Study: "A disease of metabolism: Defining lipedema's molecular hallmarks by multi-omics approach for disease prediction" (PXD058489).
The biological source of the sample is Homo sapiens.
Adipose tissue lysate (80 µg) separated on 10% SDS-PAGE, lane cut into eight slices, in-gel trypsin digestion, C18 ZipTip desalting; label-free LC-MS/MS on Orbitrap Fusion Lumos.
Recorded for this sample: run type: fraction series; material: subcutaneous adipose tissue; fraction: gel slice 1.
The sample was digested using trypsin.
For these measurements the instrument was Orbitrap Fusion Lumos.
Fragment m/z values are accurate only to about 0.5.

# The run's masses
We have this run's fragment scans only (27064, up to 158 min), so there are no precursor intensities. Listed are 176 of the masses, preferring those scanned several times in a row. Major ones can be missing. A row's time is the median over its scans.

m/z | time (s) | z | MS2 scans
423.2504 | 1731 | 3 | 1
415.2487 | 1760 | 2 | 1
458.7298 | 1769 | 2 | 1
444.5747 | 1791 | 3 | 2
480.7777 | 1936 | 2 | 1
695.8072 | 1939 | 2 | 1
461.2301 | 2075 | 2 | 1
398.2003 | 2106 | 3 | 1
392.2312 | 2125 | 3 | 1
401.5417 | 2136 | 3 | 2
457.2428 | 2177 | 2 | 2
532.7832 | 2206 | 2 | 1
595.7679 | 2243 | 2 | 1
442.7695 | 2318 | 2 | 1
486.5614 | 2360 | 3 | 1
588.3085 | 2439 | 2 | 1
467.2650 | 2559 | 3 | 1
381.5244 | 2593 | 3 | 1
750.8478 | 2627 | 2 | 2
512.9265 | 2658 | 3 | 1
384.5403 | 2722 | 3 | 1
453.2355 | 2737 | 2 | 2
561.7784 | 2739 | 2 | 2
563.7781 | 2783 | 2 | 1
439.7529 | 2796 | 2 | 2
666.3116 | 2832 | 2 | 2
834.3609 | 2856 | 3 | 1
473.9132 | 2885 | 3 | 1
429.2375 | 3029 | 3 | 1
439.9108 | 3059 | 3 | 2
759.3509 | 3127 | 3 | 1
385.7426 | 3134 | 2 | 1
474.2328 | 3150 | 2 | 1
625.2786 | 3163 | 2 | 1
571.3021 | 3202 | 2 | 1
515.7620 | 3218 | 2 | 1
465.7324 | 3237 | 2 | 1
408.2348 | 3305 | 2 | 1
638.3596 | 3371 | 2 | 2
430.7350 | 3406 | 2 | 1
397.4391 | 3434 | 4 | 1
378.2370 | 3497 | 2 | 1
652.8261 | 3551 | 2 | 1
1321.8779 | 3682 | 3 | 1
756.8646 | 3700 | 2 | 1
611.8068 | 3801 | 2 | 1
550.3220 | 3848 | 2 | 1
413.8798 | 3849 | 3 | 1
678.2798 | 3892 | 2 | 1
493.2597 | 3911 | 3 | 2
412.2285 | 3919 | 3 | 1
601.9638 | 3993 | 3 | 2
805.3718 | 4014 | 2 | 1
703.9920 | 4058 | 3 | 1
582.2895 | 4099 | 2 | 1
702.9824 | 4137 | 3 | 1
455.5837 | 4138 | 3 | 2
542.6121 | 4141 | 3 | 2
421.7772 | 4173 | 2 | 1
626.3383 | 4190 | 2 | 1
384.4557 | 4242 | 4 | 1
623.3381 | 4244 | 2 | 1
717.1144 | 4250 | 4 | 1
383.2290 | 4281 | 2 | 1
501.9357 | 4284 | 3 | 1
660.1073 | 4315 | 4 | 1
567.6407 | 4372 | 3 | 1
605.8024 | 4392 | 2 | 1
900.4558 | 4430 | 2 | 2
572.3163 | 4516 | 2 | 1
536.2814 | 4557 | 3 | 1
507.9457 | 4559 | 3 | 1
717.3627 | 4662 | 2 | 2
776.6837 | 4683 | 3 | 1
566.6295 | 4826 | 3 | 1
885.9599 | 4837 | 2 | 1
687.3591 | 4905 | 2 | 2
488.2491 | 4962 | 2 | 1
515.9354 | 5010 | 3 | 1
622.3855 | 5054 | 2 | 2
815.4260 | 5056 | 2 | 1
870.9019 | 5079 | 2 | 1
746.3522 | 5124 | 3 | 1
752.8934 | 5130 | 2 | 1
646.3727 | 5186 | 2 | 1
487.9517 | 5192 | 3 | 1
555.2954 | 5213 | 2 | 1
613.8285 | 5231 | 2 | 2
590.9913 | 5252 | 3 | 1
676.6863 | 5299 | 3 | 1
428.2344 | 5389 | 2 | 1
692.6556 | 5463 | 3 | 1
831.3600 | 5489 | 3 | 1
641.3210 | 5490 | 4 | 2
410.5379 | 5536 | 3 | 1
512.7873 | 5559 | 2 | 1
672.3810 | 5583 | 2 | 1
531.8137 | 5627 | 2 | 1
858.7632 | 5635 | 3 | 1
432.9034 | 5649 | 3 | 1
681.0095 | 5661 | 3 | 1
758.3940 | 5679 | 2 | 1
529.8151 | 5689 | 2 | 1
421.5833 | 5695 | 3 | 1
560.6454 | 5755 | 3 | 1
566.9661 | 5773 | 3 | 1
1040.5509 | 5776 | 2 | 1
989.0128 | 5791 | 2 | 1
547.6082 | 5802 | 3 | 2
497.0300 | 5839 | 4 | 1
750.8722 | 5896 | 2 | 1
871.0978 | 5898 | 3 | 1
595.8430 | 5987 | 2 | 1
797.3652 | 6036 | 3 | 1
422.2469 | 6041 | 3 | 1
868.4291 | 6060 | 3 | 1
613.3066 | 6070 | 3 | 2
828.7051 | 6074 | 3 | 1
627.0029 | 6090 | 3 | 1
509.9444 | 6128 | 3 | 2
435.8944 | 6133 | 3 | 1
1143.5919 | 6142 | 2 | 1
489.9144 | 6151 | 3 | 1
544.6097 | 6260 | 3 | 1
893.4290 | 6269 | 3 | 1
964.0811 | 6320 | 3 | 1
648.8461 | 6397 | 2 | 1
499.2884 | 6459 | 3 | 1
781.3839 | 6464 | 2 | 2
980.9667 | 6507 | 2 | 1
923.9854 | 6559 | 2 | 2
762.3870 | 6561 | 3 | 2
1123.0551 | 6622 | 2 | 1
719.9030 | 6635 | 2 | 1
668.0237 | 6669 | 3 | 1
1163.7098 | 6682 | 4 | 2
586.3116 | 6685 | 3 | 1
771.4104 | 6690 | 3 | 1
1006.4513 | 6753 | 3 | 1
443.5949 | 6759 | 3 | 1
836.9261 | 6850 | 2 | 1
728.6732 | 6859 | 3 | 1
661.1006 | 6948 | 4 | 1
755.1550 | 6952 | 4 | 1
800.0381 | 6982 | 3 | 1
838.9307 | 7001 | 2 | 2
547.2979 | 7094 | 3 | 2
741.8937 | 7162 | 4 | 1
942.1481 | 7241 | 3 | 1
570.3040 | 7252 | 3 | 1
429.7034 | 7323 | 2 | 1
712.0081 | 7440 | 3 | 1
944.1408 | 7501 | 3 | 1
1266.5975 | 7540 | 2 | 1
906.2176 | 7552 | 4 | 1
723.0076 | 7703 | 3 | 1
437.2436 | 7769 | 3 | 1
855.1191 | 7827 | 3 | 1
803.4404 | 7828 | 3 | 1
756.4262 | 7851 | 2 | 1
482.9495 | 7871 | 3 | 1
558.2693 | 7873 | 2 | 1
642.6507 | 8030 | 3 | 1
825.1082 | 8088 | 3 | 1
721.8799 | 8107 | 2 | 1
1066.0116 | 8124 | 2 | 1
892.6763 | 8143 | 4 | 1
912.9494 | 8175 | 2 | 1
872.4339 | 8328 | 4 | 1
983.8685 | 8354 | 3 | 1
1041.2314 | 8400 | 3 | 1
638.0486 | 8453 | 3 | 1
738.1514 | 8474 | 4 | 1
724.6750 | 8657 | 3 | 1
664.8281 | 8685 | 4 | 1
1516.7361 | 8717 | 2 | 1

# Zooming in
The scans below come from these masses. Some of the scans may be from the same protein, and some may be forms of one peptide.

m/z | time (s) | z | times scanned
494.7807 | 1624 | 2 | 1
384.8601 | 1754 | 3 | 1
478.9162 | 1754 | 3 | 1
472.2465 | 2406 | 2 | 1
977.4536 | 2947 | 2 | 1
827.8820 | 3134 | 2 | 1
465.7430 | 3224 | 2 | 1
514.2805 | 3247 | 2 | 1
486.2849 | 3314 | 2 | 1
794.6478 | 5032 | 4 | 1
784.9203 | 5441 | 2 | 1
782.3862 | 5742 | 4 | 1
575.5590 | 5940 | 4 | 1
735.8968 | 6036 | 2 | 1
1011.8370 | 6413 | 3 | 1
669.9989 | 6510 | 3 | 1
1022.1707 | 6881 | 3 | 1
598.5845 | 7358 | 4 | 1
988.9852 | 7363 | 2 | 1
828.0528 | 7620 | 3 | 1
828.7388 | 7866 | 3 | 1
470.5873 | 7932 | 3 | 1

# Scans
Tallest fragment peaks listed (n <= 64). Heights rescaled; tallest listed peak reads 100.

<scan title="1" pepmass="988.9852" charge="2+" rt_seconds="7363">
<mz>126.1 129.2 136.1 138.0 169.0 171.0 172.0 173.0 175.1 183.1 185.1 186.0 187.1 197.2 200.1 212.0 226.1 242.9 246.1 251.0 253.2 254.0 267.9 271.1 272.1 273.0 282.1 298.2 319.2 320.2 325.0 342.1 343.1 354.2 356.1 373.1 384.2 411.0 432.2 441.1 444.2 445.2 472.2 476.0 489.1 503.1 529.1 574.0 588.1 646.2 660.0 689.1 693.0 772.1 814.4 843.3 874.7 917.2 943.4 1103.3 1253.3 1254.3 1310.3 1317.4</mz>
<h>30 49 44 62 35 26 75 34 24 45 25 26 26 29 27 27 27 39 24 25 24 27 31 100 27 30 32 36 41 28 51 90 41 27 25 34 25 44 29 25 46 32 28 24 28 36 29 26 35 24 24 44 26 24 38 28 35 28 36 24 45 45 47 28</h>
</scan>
Interpretation: NGVAFLGPPSEAM(+15.99)WALGDK selected as M+1 [very high, 98%]
From: Acetyl-CoA carboxylase 2 (ACACB, O00763)
Fragment annotation: 319.2 y3, 432.2 y4, 503.1 y5, 689.1 y6, 1317.4 y12, 172.0 b2, 271.1 b3, 342.1 b4, 489.1 b5, 253.2 b3-H2O, 254.0 b3-NH3, 325.0 b4-NH3, 472.2 b5-NH3, 242.9 a3

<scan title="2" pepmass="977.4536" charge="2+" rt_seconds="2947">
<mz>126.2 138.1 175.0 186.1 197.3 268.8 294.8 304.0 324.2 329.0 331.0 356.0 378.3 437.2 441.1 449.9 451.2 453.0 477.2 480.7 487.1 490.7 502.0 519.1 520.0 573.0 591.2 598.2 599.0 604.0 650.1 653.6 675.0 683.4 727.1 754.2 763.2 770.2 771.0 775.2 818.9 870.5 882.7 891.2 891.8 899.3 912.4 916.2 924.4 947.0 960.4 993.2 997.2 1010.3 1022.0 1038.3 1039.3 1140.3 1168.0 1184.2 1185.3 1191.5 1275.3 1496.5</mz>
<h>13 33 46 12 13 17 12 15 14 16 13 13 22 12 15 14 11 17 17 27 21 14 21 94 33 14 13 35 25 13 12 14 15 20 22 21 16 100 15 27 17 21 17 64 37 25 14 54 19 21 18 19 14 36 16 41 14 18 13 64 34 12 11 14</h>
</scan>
Interpretation: GDVGIRGDPGNPGQDSQER [very high, 99%]
From: Collagen alpha-3(VI) chain (COL6A3, P12111)
Fragment annotation: 175.0 y1, 304.0 y2, 519.1 y4, 916.2 y8, 1184.2 y11, 650.1 y12++, 891.2 y17++, 329.0 b4, 598.2 b6, 770.2 b8, 924.4 b10, 1038.3 b11, 502.0 y4-NH3, 899.3 y8-NH3, 520.0 y4 M+1, 1039.3 b11 M+1, 1185.3 y11 M+1

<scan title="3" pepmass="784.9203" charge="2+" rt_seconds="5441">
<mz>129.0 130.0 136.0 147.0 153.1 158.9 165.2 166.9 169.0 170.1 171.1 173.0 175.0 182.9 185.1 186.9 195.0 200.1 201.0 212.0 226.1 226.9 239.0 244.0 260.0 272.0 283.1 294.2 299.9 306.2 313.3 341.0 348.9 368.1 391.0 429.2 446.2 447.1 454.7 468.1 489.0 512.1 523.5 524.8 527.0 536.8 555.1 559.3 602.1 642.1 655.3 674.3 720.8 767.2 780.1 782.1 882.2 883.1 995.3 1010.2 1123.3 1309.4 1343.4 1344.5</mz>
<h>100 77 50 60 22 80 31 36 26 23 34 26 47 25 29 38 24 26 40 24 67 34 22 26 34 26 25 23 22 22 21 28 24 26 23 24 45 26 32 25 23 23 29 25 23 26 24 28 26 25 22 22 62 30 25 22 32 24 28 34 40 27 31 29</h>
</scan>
Interpretation: KPPQLSEDDIWLK [very high, 99%]
From: PALM2-AKAP2 fusion protein (PALM2AKAP2, Q9Y2D5)
Fragment annotation: 147.0 y1, 260.0 y2, 446.2 y3, 559.3 y4, 674.3 y5, 1343.4 y11, 720.8 y12++, 226.1 b2, 780.1 b7, 1010.2 b9, 1123.3 b10, 1309.4 b11, 655.3 b11++, 129.0 y1-H2O, 306.2 b3-NH3, 158.9 imm W, 1344.5 y11 M+1

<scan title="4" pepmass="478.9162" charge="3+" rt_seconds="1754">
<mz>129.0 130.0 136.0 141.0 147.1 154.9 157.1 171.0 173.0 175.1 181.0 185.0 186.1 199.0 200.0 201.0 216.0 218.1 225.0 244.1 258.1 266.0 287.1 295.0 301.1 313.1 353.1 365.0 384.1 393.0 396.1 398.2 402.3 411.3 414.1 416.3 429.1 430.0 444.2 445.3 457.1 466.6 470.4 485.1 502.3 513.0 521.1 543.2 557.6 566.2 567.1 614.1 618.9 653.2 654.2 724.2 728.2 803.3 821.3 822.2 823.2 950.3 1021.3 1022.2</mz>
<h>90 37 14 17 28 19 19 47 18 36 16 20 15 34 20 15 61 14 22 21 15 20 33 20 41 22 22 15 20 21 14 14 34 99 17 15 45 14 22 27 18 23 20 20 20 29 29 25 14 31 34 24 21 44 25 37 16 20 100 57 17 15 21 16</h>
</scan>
Interpretation: TPSQAEPASHKGPK [very high, 99%]
From: Acetyl-CoA carboxylase 2 (ACACB, O00763)
Fragment annotation: 147.1 y1, 244.1 y2, 301.1 y3, 429.1 y4, 566.2 y5, 653.2 y6, 724.2 y7, 821.3 y8, 411.3 y8++, 950.3 y9, 1021.3 y10, 618.9 y12++, 445.3 y13+++, 199.0 b2, 414.1 b4, 485.1 b5, 614.1 b6, 129.0 y1-H2O, 803.3 y8-H2O, 181.0 b2-H2O, 396.1 b4-H2O, 171.0 a2, 258.1 a3, 457.1 a5, 430.0 y4 M+1, 654.2 y6 M+1, 822.2 y8 M+1, 1022.2 y10 M+1

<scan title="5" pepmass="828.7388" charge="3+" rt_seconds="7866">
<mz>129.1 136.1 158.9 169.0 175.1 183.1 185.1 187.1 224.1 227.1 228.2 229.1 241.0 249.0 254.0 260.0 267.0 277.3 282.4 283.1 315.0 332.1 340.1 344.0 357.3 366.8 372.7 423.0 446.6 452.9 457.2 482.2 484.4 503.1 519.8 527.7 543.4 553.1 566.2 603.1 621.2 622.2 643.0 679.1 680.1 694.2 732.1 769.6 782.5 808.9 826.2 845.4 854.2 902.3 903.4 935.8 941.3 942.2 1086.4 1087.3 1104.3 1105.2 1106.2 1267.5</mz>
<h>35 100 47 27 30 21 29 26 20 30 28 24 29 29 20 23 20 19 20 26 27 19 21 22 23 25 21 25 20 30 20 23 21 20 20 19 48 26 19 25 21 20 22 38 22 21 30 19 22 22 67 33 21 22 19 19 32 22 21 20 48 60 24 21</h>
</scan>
Interpretation: RFQAQTLGTTYIYDFPEMFR [very high, 99%]
From: Acetyl-CoA carboxylase 2 (ACACB, O00763)
Fragment annotation: 175.1 y1, 452.9 y3, 227.1 y3++, 679.1 y5, 340.1 y5++, 826.2 y6, 941.3 y7, 1104.3 y8, 503.1 b4, 732.1 b6, 366.8 b6++, 845.4 b7, 423.0 b7++, 902.3 b8, 1267.5 b11, 129.1 a1, 553.1 b10++ or y8++, 1086.4 y8-H2O or b10-H2O, 136.1 imm Y, 680.1 y5 M+1, 942.2 y7 M+1

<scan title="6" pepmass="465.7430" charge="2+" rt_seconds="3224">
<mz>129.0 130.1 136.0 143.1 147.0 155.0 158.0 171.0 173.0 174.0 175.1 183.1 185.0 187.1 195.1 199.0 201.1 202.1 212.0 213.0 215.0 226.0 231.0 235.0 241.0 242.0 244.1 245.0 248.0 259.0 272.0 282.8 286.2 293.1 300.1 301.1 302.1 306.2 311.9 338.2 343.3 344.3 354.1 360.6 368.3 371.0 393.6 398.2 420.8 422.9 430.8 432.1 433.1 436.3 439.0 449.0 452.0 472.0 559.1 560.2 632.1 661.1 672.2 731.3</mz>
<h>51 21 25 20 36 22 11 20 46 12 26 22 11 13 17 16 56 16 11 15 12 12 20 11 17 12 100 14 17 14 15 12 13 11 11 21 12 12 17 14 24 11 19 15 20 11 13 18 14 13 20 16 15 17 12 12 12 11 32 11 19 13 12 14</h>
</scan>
Interpretation: EELSEVPK [very high, 99%]
From: Cordon-bleu protein-like 1 (COBLL1, Q53SF7)
Fragment annotation: 147.0 y1, 244.1 y2, 343.3 y3, 559.1 y5, 672.2 y6, 259.0 b2, 129.0 y1-H2O, 226.0 y2-H2O, 241.0 b2-H2O, 354.1 b3-H2O, 231.0 a2, 560.2 y5 M+1

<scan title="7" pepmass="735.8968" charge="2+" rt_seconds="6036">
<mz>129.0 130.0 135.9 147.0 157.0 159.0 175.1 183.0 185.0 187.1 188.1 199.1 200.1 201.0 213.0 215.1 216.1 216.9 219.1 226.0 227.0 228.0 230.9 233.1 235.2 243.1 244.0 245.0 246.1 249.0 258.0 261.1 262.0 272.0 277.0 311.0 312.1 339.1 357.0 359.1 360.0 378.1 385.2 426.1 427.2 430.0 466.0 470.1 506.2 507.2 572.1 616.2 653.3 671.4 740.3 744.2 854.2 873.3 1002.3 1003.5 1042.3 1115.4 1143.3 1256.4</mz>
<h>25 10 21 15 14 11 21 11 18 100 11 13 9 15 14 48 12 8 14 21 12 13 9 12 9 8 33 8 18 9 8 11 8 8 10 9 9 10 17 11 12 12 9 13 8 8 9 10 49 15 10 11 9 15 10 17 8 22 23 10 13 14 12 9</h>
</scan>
Interpretation: TILTTSNSFPYVK [very high, 99%]
From: Dedicator of cytokinesis protein 11 (DOCK11, Q5JSL3)
Fragment annotation: 147.0 y1, 246.1 y2, 506.2 y4, 653.3 y5, 740.3 y6, 854.2 y7, 1042.3 y9, 1256.4 y11, 215.1 b2, 129.0 y1-H2O, 228.0 y2-H2O, 187.1 a2, 135.9 imm Y, 507.2 y4 M+1

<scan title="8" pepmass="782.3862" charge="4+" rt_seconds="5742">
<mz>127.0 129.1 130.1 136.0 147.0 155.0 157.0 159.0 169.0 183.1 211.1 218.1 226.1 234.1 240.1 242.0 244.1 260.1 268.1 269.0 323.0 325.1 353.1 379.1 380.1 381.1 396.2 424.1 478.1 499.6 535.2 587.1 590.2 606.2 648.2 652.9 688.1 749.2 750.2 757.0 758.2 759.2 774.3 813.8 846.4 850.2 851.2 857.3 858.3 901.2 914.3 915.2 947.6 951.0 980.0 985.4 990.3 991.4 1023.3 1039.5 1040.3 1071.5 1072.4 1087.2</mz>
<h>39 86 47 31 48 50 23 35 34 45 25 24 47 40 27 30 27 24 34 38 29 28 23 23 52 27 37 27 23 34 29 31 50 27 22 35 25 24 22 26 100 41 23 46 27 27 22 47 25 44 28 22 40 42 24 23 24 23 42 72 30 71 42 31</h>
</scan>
Interpretation: GPPQPLPAVQPSGPINM(+15.99)EETRPEGSYFSK [very high, 99%]
From: PALM2-AKAP2 fusion protein (PALM2AKAP2, Q9Y2D5)
Fragment annotation: 147.0 y1, 234.1 y2, 688.1 y6, 914.3 y8, 951.0 y16++, 1023.3 y18++, 1071.5 y19++, 155.0 b2, 380.1 b4, 590.2 b6, 758.2 b8, 857.3 b9, 985.4 b10, 129.1 y1-H2O, 127.0 a2, 136.0 imm Y, 759.2 b8 M+1, 858.3 b9 M+1

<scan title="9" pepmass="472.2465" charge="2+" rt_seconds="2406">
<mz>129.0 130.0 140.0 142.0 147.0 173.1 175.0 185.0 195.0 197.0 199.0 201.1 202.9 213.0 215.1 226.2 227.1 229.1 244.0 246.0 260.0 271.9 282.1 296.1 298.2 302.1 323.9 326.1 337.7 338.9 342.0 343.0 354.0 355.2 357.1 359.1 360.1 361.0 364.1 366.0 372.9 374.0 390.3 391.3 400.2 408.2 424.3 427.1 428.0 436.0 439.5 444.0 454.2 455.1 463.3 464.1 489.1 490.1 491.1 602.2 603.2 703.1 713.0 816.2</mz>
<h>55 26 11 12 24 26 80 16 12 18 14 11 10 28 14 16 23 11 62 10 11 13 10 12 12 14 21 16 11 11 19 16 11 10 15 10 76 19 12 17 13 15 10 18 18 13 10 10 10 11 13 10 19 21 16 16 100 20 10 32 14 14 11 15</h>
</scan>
Interpretation: (-17.03)-QTEIEGKR [very high, 98%]
From: PALM2-AKAP2 fusion protein (PALM2AKAP2, Q9Y2D5)
Fragment annotation: 175.0 y1, 360.1 y3, 489.1 y4, 602.2 y5, 366.0 y6++, 213.0 b2, 342.0 b3, 455.1 b4, 195.0 b2-H2O, 323.9 b3-H2O, 185.0 a2, 463.3 prec-H2O++, 361.0 y3 M+1, 490.1 y4 M+1, 603.2 y5 M+1

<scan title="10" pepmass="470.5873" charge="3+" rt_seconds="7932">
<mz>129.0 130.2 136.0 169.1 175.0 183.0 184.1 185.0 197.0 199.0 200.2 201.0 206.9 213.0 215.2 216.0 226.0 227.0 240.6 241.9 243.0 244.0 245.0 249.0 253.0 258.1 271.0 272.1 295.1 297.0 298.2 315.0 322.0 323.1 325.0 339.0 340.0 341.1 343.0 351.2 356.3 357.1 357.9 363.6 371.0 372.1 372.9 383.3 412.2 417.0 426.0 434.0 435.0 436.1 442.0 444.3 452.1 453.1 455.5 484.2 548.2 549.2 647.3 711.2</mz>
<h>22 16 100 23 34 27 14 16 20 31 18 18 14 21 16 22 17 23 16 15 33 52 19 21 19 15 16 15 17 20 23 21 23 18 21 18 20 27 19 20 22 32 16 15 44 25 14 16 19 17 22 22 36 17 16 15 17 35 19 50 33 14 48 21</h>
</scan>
Interpretation: NEASALLYLLM(+15.99)R [high, 95%]
From: Dedicator of cytokinesis protein 11 (DOCK11, Q5JSL3)
Fragment annotation: 175.0 y1, 435.0 y3, 548.2 y4, 244.0 b2, 315.0 b3, 226.0 b2-H2O, 227.0 b2-NH3, 297.0 b3-H2O, 216.0 a2, 136.0 imm Y, 549.2 y4 M+1

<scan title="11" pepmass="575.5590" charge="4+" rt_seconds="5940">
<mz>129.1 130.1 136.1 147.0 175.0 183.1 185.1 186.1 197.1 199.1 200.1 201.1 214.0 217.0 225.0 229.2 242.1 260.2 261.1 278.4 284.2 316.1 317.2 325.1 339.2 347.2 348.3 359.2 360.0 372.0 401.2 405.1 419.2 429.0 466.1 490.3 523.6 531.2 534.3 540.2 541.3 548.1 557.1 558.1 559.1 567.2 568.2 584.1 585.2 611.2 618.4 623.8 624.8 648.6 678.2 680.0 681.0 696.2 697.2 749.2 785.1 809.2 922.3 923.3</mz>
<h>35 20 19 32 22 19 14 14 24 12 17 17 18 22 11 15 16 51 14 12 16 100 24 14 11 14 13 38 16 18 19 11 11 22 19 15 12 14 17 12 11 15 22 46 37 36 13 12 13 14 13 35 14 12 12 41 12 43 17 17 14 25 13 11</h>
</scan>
Interpretation: QLM(+15.99)NVEPIHADILLETYKR [very high, 99%]
From: Receptor-type tyrosine-protein phosphatase C (PTPRC, P08575)
Fragment annotation: 175.0 y1, 466.1 y3, 567.2 y4, 284.2 y4++, 696.2 y5, 809.2 y6, 405.1 y6++, 922.3 y7, 611.2 y10++, 680.0 y11++, 785.1 y13++, 242.1 b2, 225.0 b2-NH3, 372.0 b3-NH3, 585.2 b5-NH3, 623.8 b11-H2O++, 214.0 a2, 136.1 imm Y, 568.2 y4 M+1, 697.2 y5 M+1

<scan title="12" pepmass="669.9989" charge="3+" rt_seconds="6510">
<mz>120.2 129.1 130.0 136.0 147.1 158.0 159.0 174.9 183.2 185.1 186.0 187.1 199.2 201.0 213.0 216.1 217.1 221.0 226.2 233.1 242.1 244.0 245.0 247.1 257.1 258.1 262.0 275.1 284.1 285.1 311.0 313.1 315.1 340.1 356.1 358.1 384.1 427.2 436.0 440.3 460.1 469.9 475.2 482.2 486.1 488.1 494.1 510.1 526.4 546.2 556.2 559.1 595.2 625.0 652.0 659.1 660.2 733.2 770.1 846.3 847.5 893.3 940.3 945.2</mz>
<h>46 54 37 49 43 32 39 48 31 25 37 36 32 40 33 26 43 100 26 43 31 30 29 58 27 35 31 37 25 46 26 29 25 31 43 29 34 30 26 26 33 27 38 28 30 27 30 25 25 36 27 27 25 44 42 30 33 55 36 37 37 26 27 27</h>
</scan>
Interpretation: QQTDM(+15.99)AVNWAGGLHHAKK [moderate, 80%]; or NESEVTIQQERQQYQK [very low, 10%]
From: Histone deacetylase 2 (HDAC2, Q92769), if the peptide is right
Fragment annotation (top candidate): 147.1 y1, 275.1 y2, 733.2 y6, 847.5 y8, 460.1 y9++, 659.1 y12++, 940.3 y17++, 358.1 b3, 546.2 b9++, 129.1 y1-H2O or b2++, 257.1 b2 or y2-H2O, 159.0 imm W

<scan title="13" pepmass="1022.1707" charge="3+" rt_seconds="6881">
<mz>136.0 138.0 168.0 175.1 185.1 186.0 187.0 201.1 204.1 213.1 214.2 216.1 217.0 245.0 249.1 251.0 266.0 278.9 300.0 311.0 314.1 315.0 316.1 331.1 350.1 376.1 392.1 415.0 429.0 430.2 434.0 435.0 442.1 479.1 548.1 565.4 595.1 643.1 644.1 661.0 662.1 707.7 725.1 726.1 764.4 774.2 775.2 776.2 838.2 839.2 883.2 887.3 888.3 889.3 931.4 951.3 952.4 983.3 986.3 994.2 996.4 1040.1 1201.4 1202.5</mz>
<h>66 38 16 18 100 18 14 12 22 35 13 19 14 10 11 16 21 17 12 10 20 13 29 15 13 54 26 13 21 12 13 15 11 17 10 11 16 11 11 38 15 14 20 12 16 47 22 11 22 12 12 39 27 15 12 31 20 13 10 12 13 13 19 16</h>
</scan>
Interpretation: unassigned

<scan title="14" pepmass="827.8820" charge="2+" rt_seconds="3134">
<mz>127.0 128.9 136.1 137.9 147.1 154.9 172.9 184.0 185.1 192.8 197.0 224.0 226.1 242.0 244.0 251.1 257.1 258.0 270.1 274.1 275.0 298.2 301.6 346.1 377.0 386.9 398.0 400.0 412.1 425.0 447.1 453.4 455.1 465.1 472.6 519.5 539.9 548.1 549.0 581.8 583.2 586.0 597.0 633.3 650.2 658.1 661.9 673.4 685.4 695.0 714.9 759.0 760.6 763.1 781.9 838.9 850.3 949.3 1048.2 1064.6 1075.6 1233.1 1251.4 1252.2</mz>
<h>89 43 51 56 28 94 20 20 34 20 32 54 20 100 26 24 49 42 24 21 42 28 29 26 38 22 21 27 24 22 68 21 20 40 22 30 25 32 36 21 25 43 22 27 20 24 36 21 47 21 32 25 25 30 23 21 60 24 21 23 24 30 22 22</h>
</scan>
Interpretation: GPSYGEDVSNTTTAQK [very high, 99%]
From: Protein PML (PML, P29590)
Fragment annotation: 147.1 y1, 275.0 y2, 346.1 y3, 447.1 y4, 548.1 y5, 850.3 y8, 949.3 y9, 154.9 b2, 242.0 b3, 128.9 y1-H2O, 257.1 y2-H2O, 224.0 b3-H2O, 127.0 a2, 136.1 imm Y

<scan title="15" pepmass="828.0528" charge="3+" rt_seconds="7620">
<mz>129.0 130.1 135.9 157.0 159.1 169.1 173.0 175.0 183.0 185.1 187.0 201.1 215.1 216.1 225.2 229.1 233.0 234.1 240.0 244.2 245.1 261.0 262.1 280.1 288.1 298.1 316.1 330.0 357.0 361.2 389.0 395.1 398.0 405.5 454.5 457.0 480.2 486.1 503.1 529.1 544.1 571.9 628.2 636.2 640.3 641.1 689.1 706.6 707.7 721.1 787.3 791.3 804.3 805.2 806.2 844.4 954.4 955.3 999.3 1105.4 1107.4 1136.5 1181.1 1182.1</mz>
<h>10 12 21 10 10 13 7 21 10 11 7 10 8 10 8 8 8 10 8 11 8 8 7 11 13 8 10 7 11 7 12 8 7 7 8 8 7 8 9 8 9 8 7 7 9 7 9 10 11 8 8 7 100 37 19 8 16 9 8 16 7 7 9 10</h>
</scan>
Interpretation: WEFEESEEDPVTSIPYQLQR [high, 90%]
From: Ubiquitin carboxyl-terminal hydrolase 47 (USP47, Q96K76)
Fragment annotation: 175.0 y1, 544.1 y4, 804.3 y6, 1105.4 y9, 316.1 b2, 721.1 b5, 157.0 y1-H2O, 787.3 y6-NH3, 298.1 b2-H2O, 288.1 a2, 135.9 imm Y, 159.1 imm W, 805.2 y6 M+1

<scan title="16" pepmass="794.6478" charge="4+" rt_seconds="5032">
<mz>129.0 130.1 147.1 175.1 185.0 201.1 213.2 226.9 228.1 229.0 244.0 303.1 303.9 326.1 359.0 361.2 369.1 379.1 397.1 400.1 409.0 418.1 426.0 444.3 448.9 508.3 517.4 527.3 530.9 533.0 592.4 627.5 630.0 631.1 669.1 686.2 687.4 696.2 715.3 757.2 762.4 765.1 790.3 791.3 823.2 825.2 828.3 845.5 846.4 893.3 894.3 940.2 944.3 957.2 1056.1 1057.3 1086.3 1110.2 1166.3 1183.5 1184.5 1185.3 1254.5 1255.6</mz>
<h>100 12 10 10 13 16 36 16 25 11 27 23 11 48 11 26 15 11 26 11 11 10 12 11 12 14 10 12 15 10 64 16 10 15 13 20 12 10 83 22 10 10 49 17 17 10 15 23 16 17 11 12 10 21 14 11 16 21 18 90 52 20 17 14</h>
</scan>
Interpretation: VKPPPS(+79.97)PTTEGPSLQPDLAPEEAAGTQRPK [low, 60%]; or VKPPPSPT(+79.97)TEGPSLQPDLAPEEAAGTQRPK [very low, 15%]; or VKPPPSPTT(+79.97)EGPSLQPDLAPEEAAGTQRPK [very low, 15%]; or VKPPPSPTTEGPS(+79.97)LQPDLAPEEAAGTQRPK [very low, 10%]
From: PALM2-AKAP2 fusion protein (PALM2AKAP2, Q9Y2D5)
Fragment annotation (top candidate): 147.1 y1, 244.0 y2, 400.1 y3, 757.2 y7, 379.1 y7++, 828.3 y8, 1183.5 y11, 592.4 y11++, 1254.5 y12, 228.1 b2, 1110.2 b21++, 129.0 y1-H2O, 444.3 b9-H3PO4++, 686.2 b6 or y6, 1086.3 y10 or a10, 1184.5 y11 M+1, 1255.6 y12 M+1

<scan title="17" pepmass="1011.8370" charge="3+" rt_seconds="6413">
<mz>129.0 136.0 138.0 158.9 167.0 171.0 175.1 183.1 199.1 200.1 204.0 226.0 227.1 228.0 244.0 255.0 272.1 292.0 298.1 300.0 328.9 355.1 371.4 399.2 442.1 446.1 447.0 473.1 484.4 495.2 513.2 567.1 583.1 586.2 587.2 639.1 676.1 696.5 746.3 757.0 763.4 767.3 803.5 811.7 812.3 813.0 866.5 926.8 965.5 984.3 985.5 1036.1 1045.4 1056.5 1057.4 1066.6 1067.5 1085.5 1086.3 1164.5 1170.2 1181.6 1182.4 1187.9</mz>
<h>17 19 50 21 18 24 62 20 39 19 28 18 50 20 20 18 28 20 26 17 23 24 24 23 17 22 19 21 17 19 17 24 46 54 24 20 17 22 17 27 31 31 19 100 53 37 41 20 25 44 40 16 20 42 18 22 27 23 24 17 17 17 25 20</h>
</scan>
Interpretation: GLEGPKGEVGAPGSKGEAGPTGPMGAM(+15.99)GPLGPR selected as M+1 [very low, 15%]; or GLEGPKGEVGAPGSKGEAGPTGPM(+15.99)GAMGPLGPR selected as M+1 [very low, 10%]; or LIDMSAQIAEGMAYIERMNSIHRDLR [very low, 5%]; or anything else [moderate, 70%]
From: Collagen alpha-2(V) chain (COL5A2, P05997), if the peptide is right
Fragment annotation (top candidate): 175.1 y1, 272.1 y2, 442.1 y4, 171.0 b2, 300.0 b3, 639.1 b7, 811.7 b18++, 813.0 b27+++, 984.3 y10-H2O

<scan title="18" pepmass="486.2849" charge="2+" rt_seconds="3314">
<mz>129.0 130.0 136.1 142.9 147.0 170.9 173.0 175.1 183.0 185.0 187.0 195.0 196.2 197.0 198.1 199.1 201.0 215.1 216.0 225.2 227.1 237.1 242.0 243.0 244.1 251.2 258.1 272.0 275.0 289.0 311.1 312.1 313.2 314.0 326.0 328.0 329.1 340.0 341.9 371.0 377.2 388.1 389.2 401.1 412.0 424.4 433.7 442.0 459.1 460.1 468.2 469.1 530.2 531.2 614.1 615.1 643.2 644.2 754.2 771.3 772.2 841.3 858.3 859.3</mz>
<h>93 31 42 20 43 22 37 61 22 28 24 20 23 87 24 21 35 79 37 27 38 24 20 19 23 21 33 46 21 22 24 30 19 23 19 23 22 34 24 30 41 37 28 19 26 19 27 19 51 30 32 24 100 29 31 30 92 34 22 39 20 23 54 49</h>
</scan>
Interpretation: ISQLAAVNR [very high, 99%]
From: Protein PML (PML, P29590)
Fragment annotation: 175.1 y1, 289.0 y2, 388.1 y3, 459.1 y4, 530.2 y5, 643.2 y6, 771.3 y7, 858.3 y8, 201.0 b2, 329.1 b3, 183.0 b2-H2O, 311.1 b3-H2O, 173.0 a2, 531.2 y5 M+1, 644.2 y6 M+1, 772.2 y7 M+1

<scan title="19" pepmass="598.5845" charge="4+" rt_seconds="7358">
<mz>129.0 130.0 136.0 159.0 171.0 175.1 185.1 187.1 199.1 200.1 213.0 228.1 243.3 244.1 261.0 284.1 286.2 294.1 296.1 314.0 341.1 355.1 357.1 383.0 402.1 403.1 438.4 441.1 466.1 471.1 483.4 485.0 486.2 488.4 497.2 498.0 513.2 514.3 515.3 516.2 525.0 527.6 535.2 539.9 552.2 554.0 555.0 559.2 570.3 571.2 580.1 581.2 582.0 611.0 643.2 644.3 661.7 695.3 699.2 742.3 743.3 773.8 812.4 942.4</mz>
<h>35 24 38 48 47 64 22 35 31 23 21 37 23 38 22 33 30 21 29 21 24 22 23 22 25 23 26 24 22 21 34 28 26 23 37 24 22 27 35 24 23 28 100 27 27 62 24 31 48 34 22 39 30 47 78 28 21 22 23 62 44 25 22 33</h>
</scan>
Interpretation: KADREVFFINTQSIVQLVQR [very high, 99%]
From: Acetyl-CoA carboxylase 2 (ACACB, O00763)
Fragment annotation: 175.1 y1, 402.1 y3, 515.3 y4, 643.2 y5, 742.3 y6, 942.4 y8, 471.1 b4, 699.2 b6, 611.0 b10++, 661.7 b11++, 513.2 b13+++, 497.2 y4-H2O or b8++, 644.3 y5 M+1

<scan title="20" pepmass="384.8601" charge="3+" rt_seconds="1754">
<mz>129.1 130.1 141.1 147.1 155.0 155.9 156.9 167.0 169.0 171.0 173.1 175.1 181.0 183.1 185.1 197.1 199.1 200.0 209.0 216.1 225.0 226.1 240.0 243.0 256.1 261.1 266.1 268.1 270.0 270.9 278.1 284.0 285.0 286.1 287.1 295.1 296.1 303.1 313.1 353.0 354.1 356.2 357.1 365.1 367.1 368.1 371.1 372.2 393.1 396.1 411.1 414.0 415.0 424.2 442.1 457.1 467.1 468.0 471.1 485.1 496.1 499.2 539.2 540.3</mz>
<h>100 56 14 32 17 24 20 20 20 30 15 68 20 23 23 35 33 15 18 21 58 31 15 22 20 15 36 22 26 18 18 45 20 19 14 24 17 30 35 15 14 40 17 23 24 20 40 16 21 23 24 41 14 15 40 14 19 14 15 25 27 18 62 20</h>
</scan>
Against scan 4, the neutral mass is about 282.17 Da lighter. The peaks in common include that scan's b2, b5 and y1. Shifted by that mass: that scan's y5 to 284.0 (y2 here), y6 to 371.1 (y3 here), y7 to 442.1 (y4 here), y8 to 539.2 (y5 here).
Interpretation: TPSQAEPASHK [very high, 99%]
From: Acetyl-CoA carboxylase 2 (ACACB, O00763)
Fragment annotation: 147.1 y1, 284.0 y2, 371.1 y3, 442.1 y4, 539.2 y5, 199.1 b2, 485.1 b5, 243.0 b5++, 356.2 b7++, 353.0 y3-H2O, 424.2 y4-H2O, 181.0 b2-H2O, 268.1 b3-H2O, 396.1 b4-H2O, 171.0 a2, 540.3 y5 M+1

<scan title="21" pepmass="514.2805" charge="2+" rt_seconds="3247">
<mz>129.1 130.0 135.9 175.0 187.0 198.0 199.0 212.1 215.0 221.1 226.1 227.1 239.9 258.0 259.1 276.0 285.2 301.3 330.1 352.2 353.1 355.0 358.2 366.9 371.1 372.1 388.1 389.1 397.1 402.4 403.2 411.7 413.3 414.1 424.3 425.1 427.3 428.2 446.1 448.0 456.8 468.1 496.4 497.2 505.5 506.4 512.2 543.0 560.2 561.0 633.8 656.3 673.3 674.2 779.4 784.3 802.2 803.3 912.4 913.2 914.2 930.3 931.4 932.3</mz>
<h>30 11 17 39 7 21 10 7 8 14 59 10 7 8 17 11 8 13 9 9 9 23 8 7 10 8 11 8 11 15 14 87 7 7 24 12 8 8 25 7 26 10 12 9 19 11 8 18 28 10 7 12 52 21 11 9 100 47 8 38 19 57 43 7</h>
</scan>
Interpretation: QPQNGDLKK [low, 60%]; or PQQNGDLKK [very low, 30%]
From: Isoform 3 of PHD finger protein 21B (PHF21B, Q96EK2-4), if the peptide is right
Fragment annotation (top candidate): 388.1 y3, 560.2 y5, 802.2 y7, 226.1 b2, 468.1 b4, 258.0 y2-NH3, 371.1 y3-NH3, 656.3 y6-H2O, 784.3 y7-H2O, 198.0 a2, 561.0 y5 M+1, 803.3 y7 M+1

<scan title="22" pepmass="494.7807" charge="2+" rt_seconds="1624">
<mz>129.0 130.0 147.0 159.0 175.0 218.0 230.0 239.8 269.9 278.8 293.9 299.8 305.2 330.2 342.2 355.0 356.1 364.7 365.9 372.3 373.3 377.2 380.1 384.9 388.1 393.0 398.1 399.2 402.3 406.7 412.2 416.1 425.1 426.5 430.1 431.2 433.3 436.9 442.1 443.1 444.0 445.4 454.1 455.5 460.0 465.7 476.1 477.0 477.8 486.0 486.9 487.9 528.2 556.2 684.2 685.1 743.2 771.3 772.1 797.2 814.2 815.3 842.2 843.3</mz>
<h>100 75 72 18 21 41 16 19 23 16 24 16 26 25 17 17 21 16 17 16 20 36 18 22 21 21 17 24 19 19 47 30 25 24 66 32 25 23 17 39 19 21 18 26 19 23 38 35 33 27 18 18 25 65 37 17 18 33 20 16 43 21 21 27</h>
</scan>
Interpretation: RAQSLQSAK [very high, 99%]
From: Periplakin (PPL, O60437)
Fragment annotation: 147.0 y1, 218.0 y2, 305.2 y3, 356.1 b3, 443.1 b4, 556.2 b5, 684.2 b6, 771.3 b7, 416.1 y4-NH3, 425.1 b4-H2O, 129.0 a1, 528.2 y5-H2O or a5, 486.0 prec-H2O++, 685.1 b6 M+1, 772.1 b7 M+1

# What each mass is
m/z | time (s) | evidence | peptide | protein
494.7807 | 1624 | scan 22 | RAQSLQSAK | PPL
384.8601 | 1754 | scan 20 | TPSQAEPASHK | ACACB
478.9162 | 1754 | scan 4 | TPSQAEPASHKGPK | ACACB
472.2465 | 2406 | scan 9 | (-17.03)-QTEIEGKR | PALM2AKAP2
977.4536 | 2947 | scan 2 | GDVGIRGDPGNPGQDSQER | COL6A3
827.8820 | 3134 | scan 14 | GPSYGEDVSNTTTAQK | PML
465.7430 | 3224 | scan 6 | EELSEVPK | COBLL1
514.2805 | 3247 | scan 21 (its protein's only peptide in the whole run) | QPQNGDLKK (uncertain) | PHF21B, if the peptide is right (rests on one peptide)
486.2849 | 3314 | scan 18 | ISQLAAVNR | PML
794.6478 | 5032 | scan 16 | VKPPPS(+79.97)PTTEGPSLQPDLAPEEAAGTQRPK (site uncertain) | PALM2AKAP2
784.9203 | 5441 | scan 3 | KPPQLSEDDIWLK | PALM2AKAP2
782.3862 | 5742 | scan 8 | GPPQPLPAVQPSGPINM(+15.99)EETRPEGSYFSK | PALM2AKAP2
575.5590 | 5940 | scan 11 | QLM(+15.99)NVEPIHADILLETYKR | PTPRC
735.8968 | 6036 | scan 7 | TILTTSNSFPYVK | DOCK11
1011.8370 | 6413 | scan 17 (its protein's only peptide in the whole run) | GLEGPKGEVGAPGSKGEAGPTGPMGAM(+15.99)GPLGPR selected as M+1 (only a guess) | COL5A2, if the peptide is right (rests on one peptide)
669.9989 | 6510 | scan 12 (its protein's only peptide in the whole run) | QQTDM(+15.99)AVNWAGGLHHAKK (uncertain) | HDAC2, if the peptide is right (rests on one peptide)
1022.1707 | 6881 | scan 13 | unknown | -
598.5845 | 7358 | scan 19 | KADREVFFINTQSIVQLVQR | ACACB
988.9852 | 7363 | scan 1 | NGVAFLGPPSEAM(+15.99)WALGDK selected as M+1 | ACACB
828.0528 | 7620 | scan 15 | WEFEESEEDPVTSIPYQLQR | USP47
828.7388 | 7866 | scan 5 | RFQAQTLGTTYIYDFPEMFR | ACACB
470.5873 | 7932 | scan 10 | NEASALLYLLM(+15.99)R | DOCK11

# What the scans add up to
- Scans 1, 4, 5, 19 and 20: 5 peptides of Acetyl-CoA carboxylase 2 (ACACB, O00763). These scans cover residues 70-83, 367-385, 1098-1117 and 1706-1725 of its 2458 residues.
- Scans 3, 8, 9 and 16: 4 peptides of PALM2-AKAP2 fusion protein (PALM2AKAP2, Q9Y2D5). These scans cover residues 21-28, 195-207, 886-914 and 1004-1033 of its 1103 residues.
- Scans 7 and 10: 2 peptides of Dedicator of cytokinesis protein 11 (DOCK11, Q5JSL3). These scans cover residues 1499-1510 and 1887-1899 of its 2073 residues.
- Scans 14 and 18: 2 peptides of Protein PML (PML, P29590). These scans cover residues 461-476 and 624-632 of its 882 residues.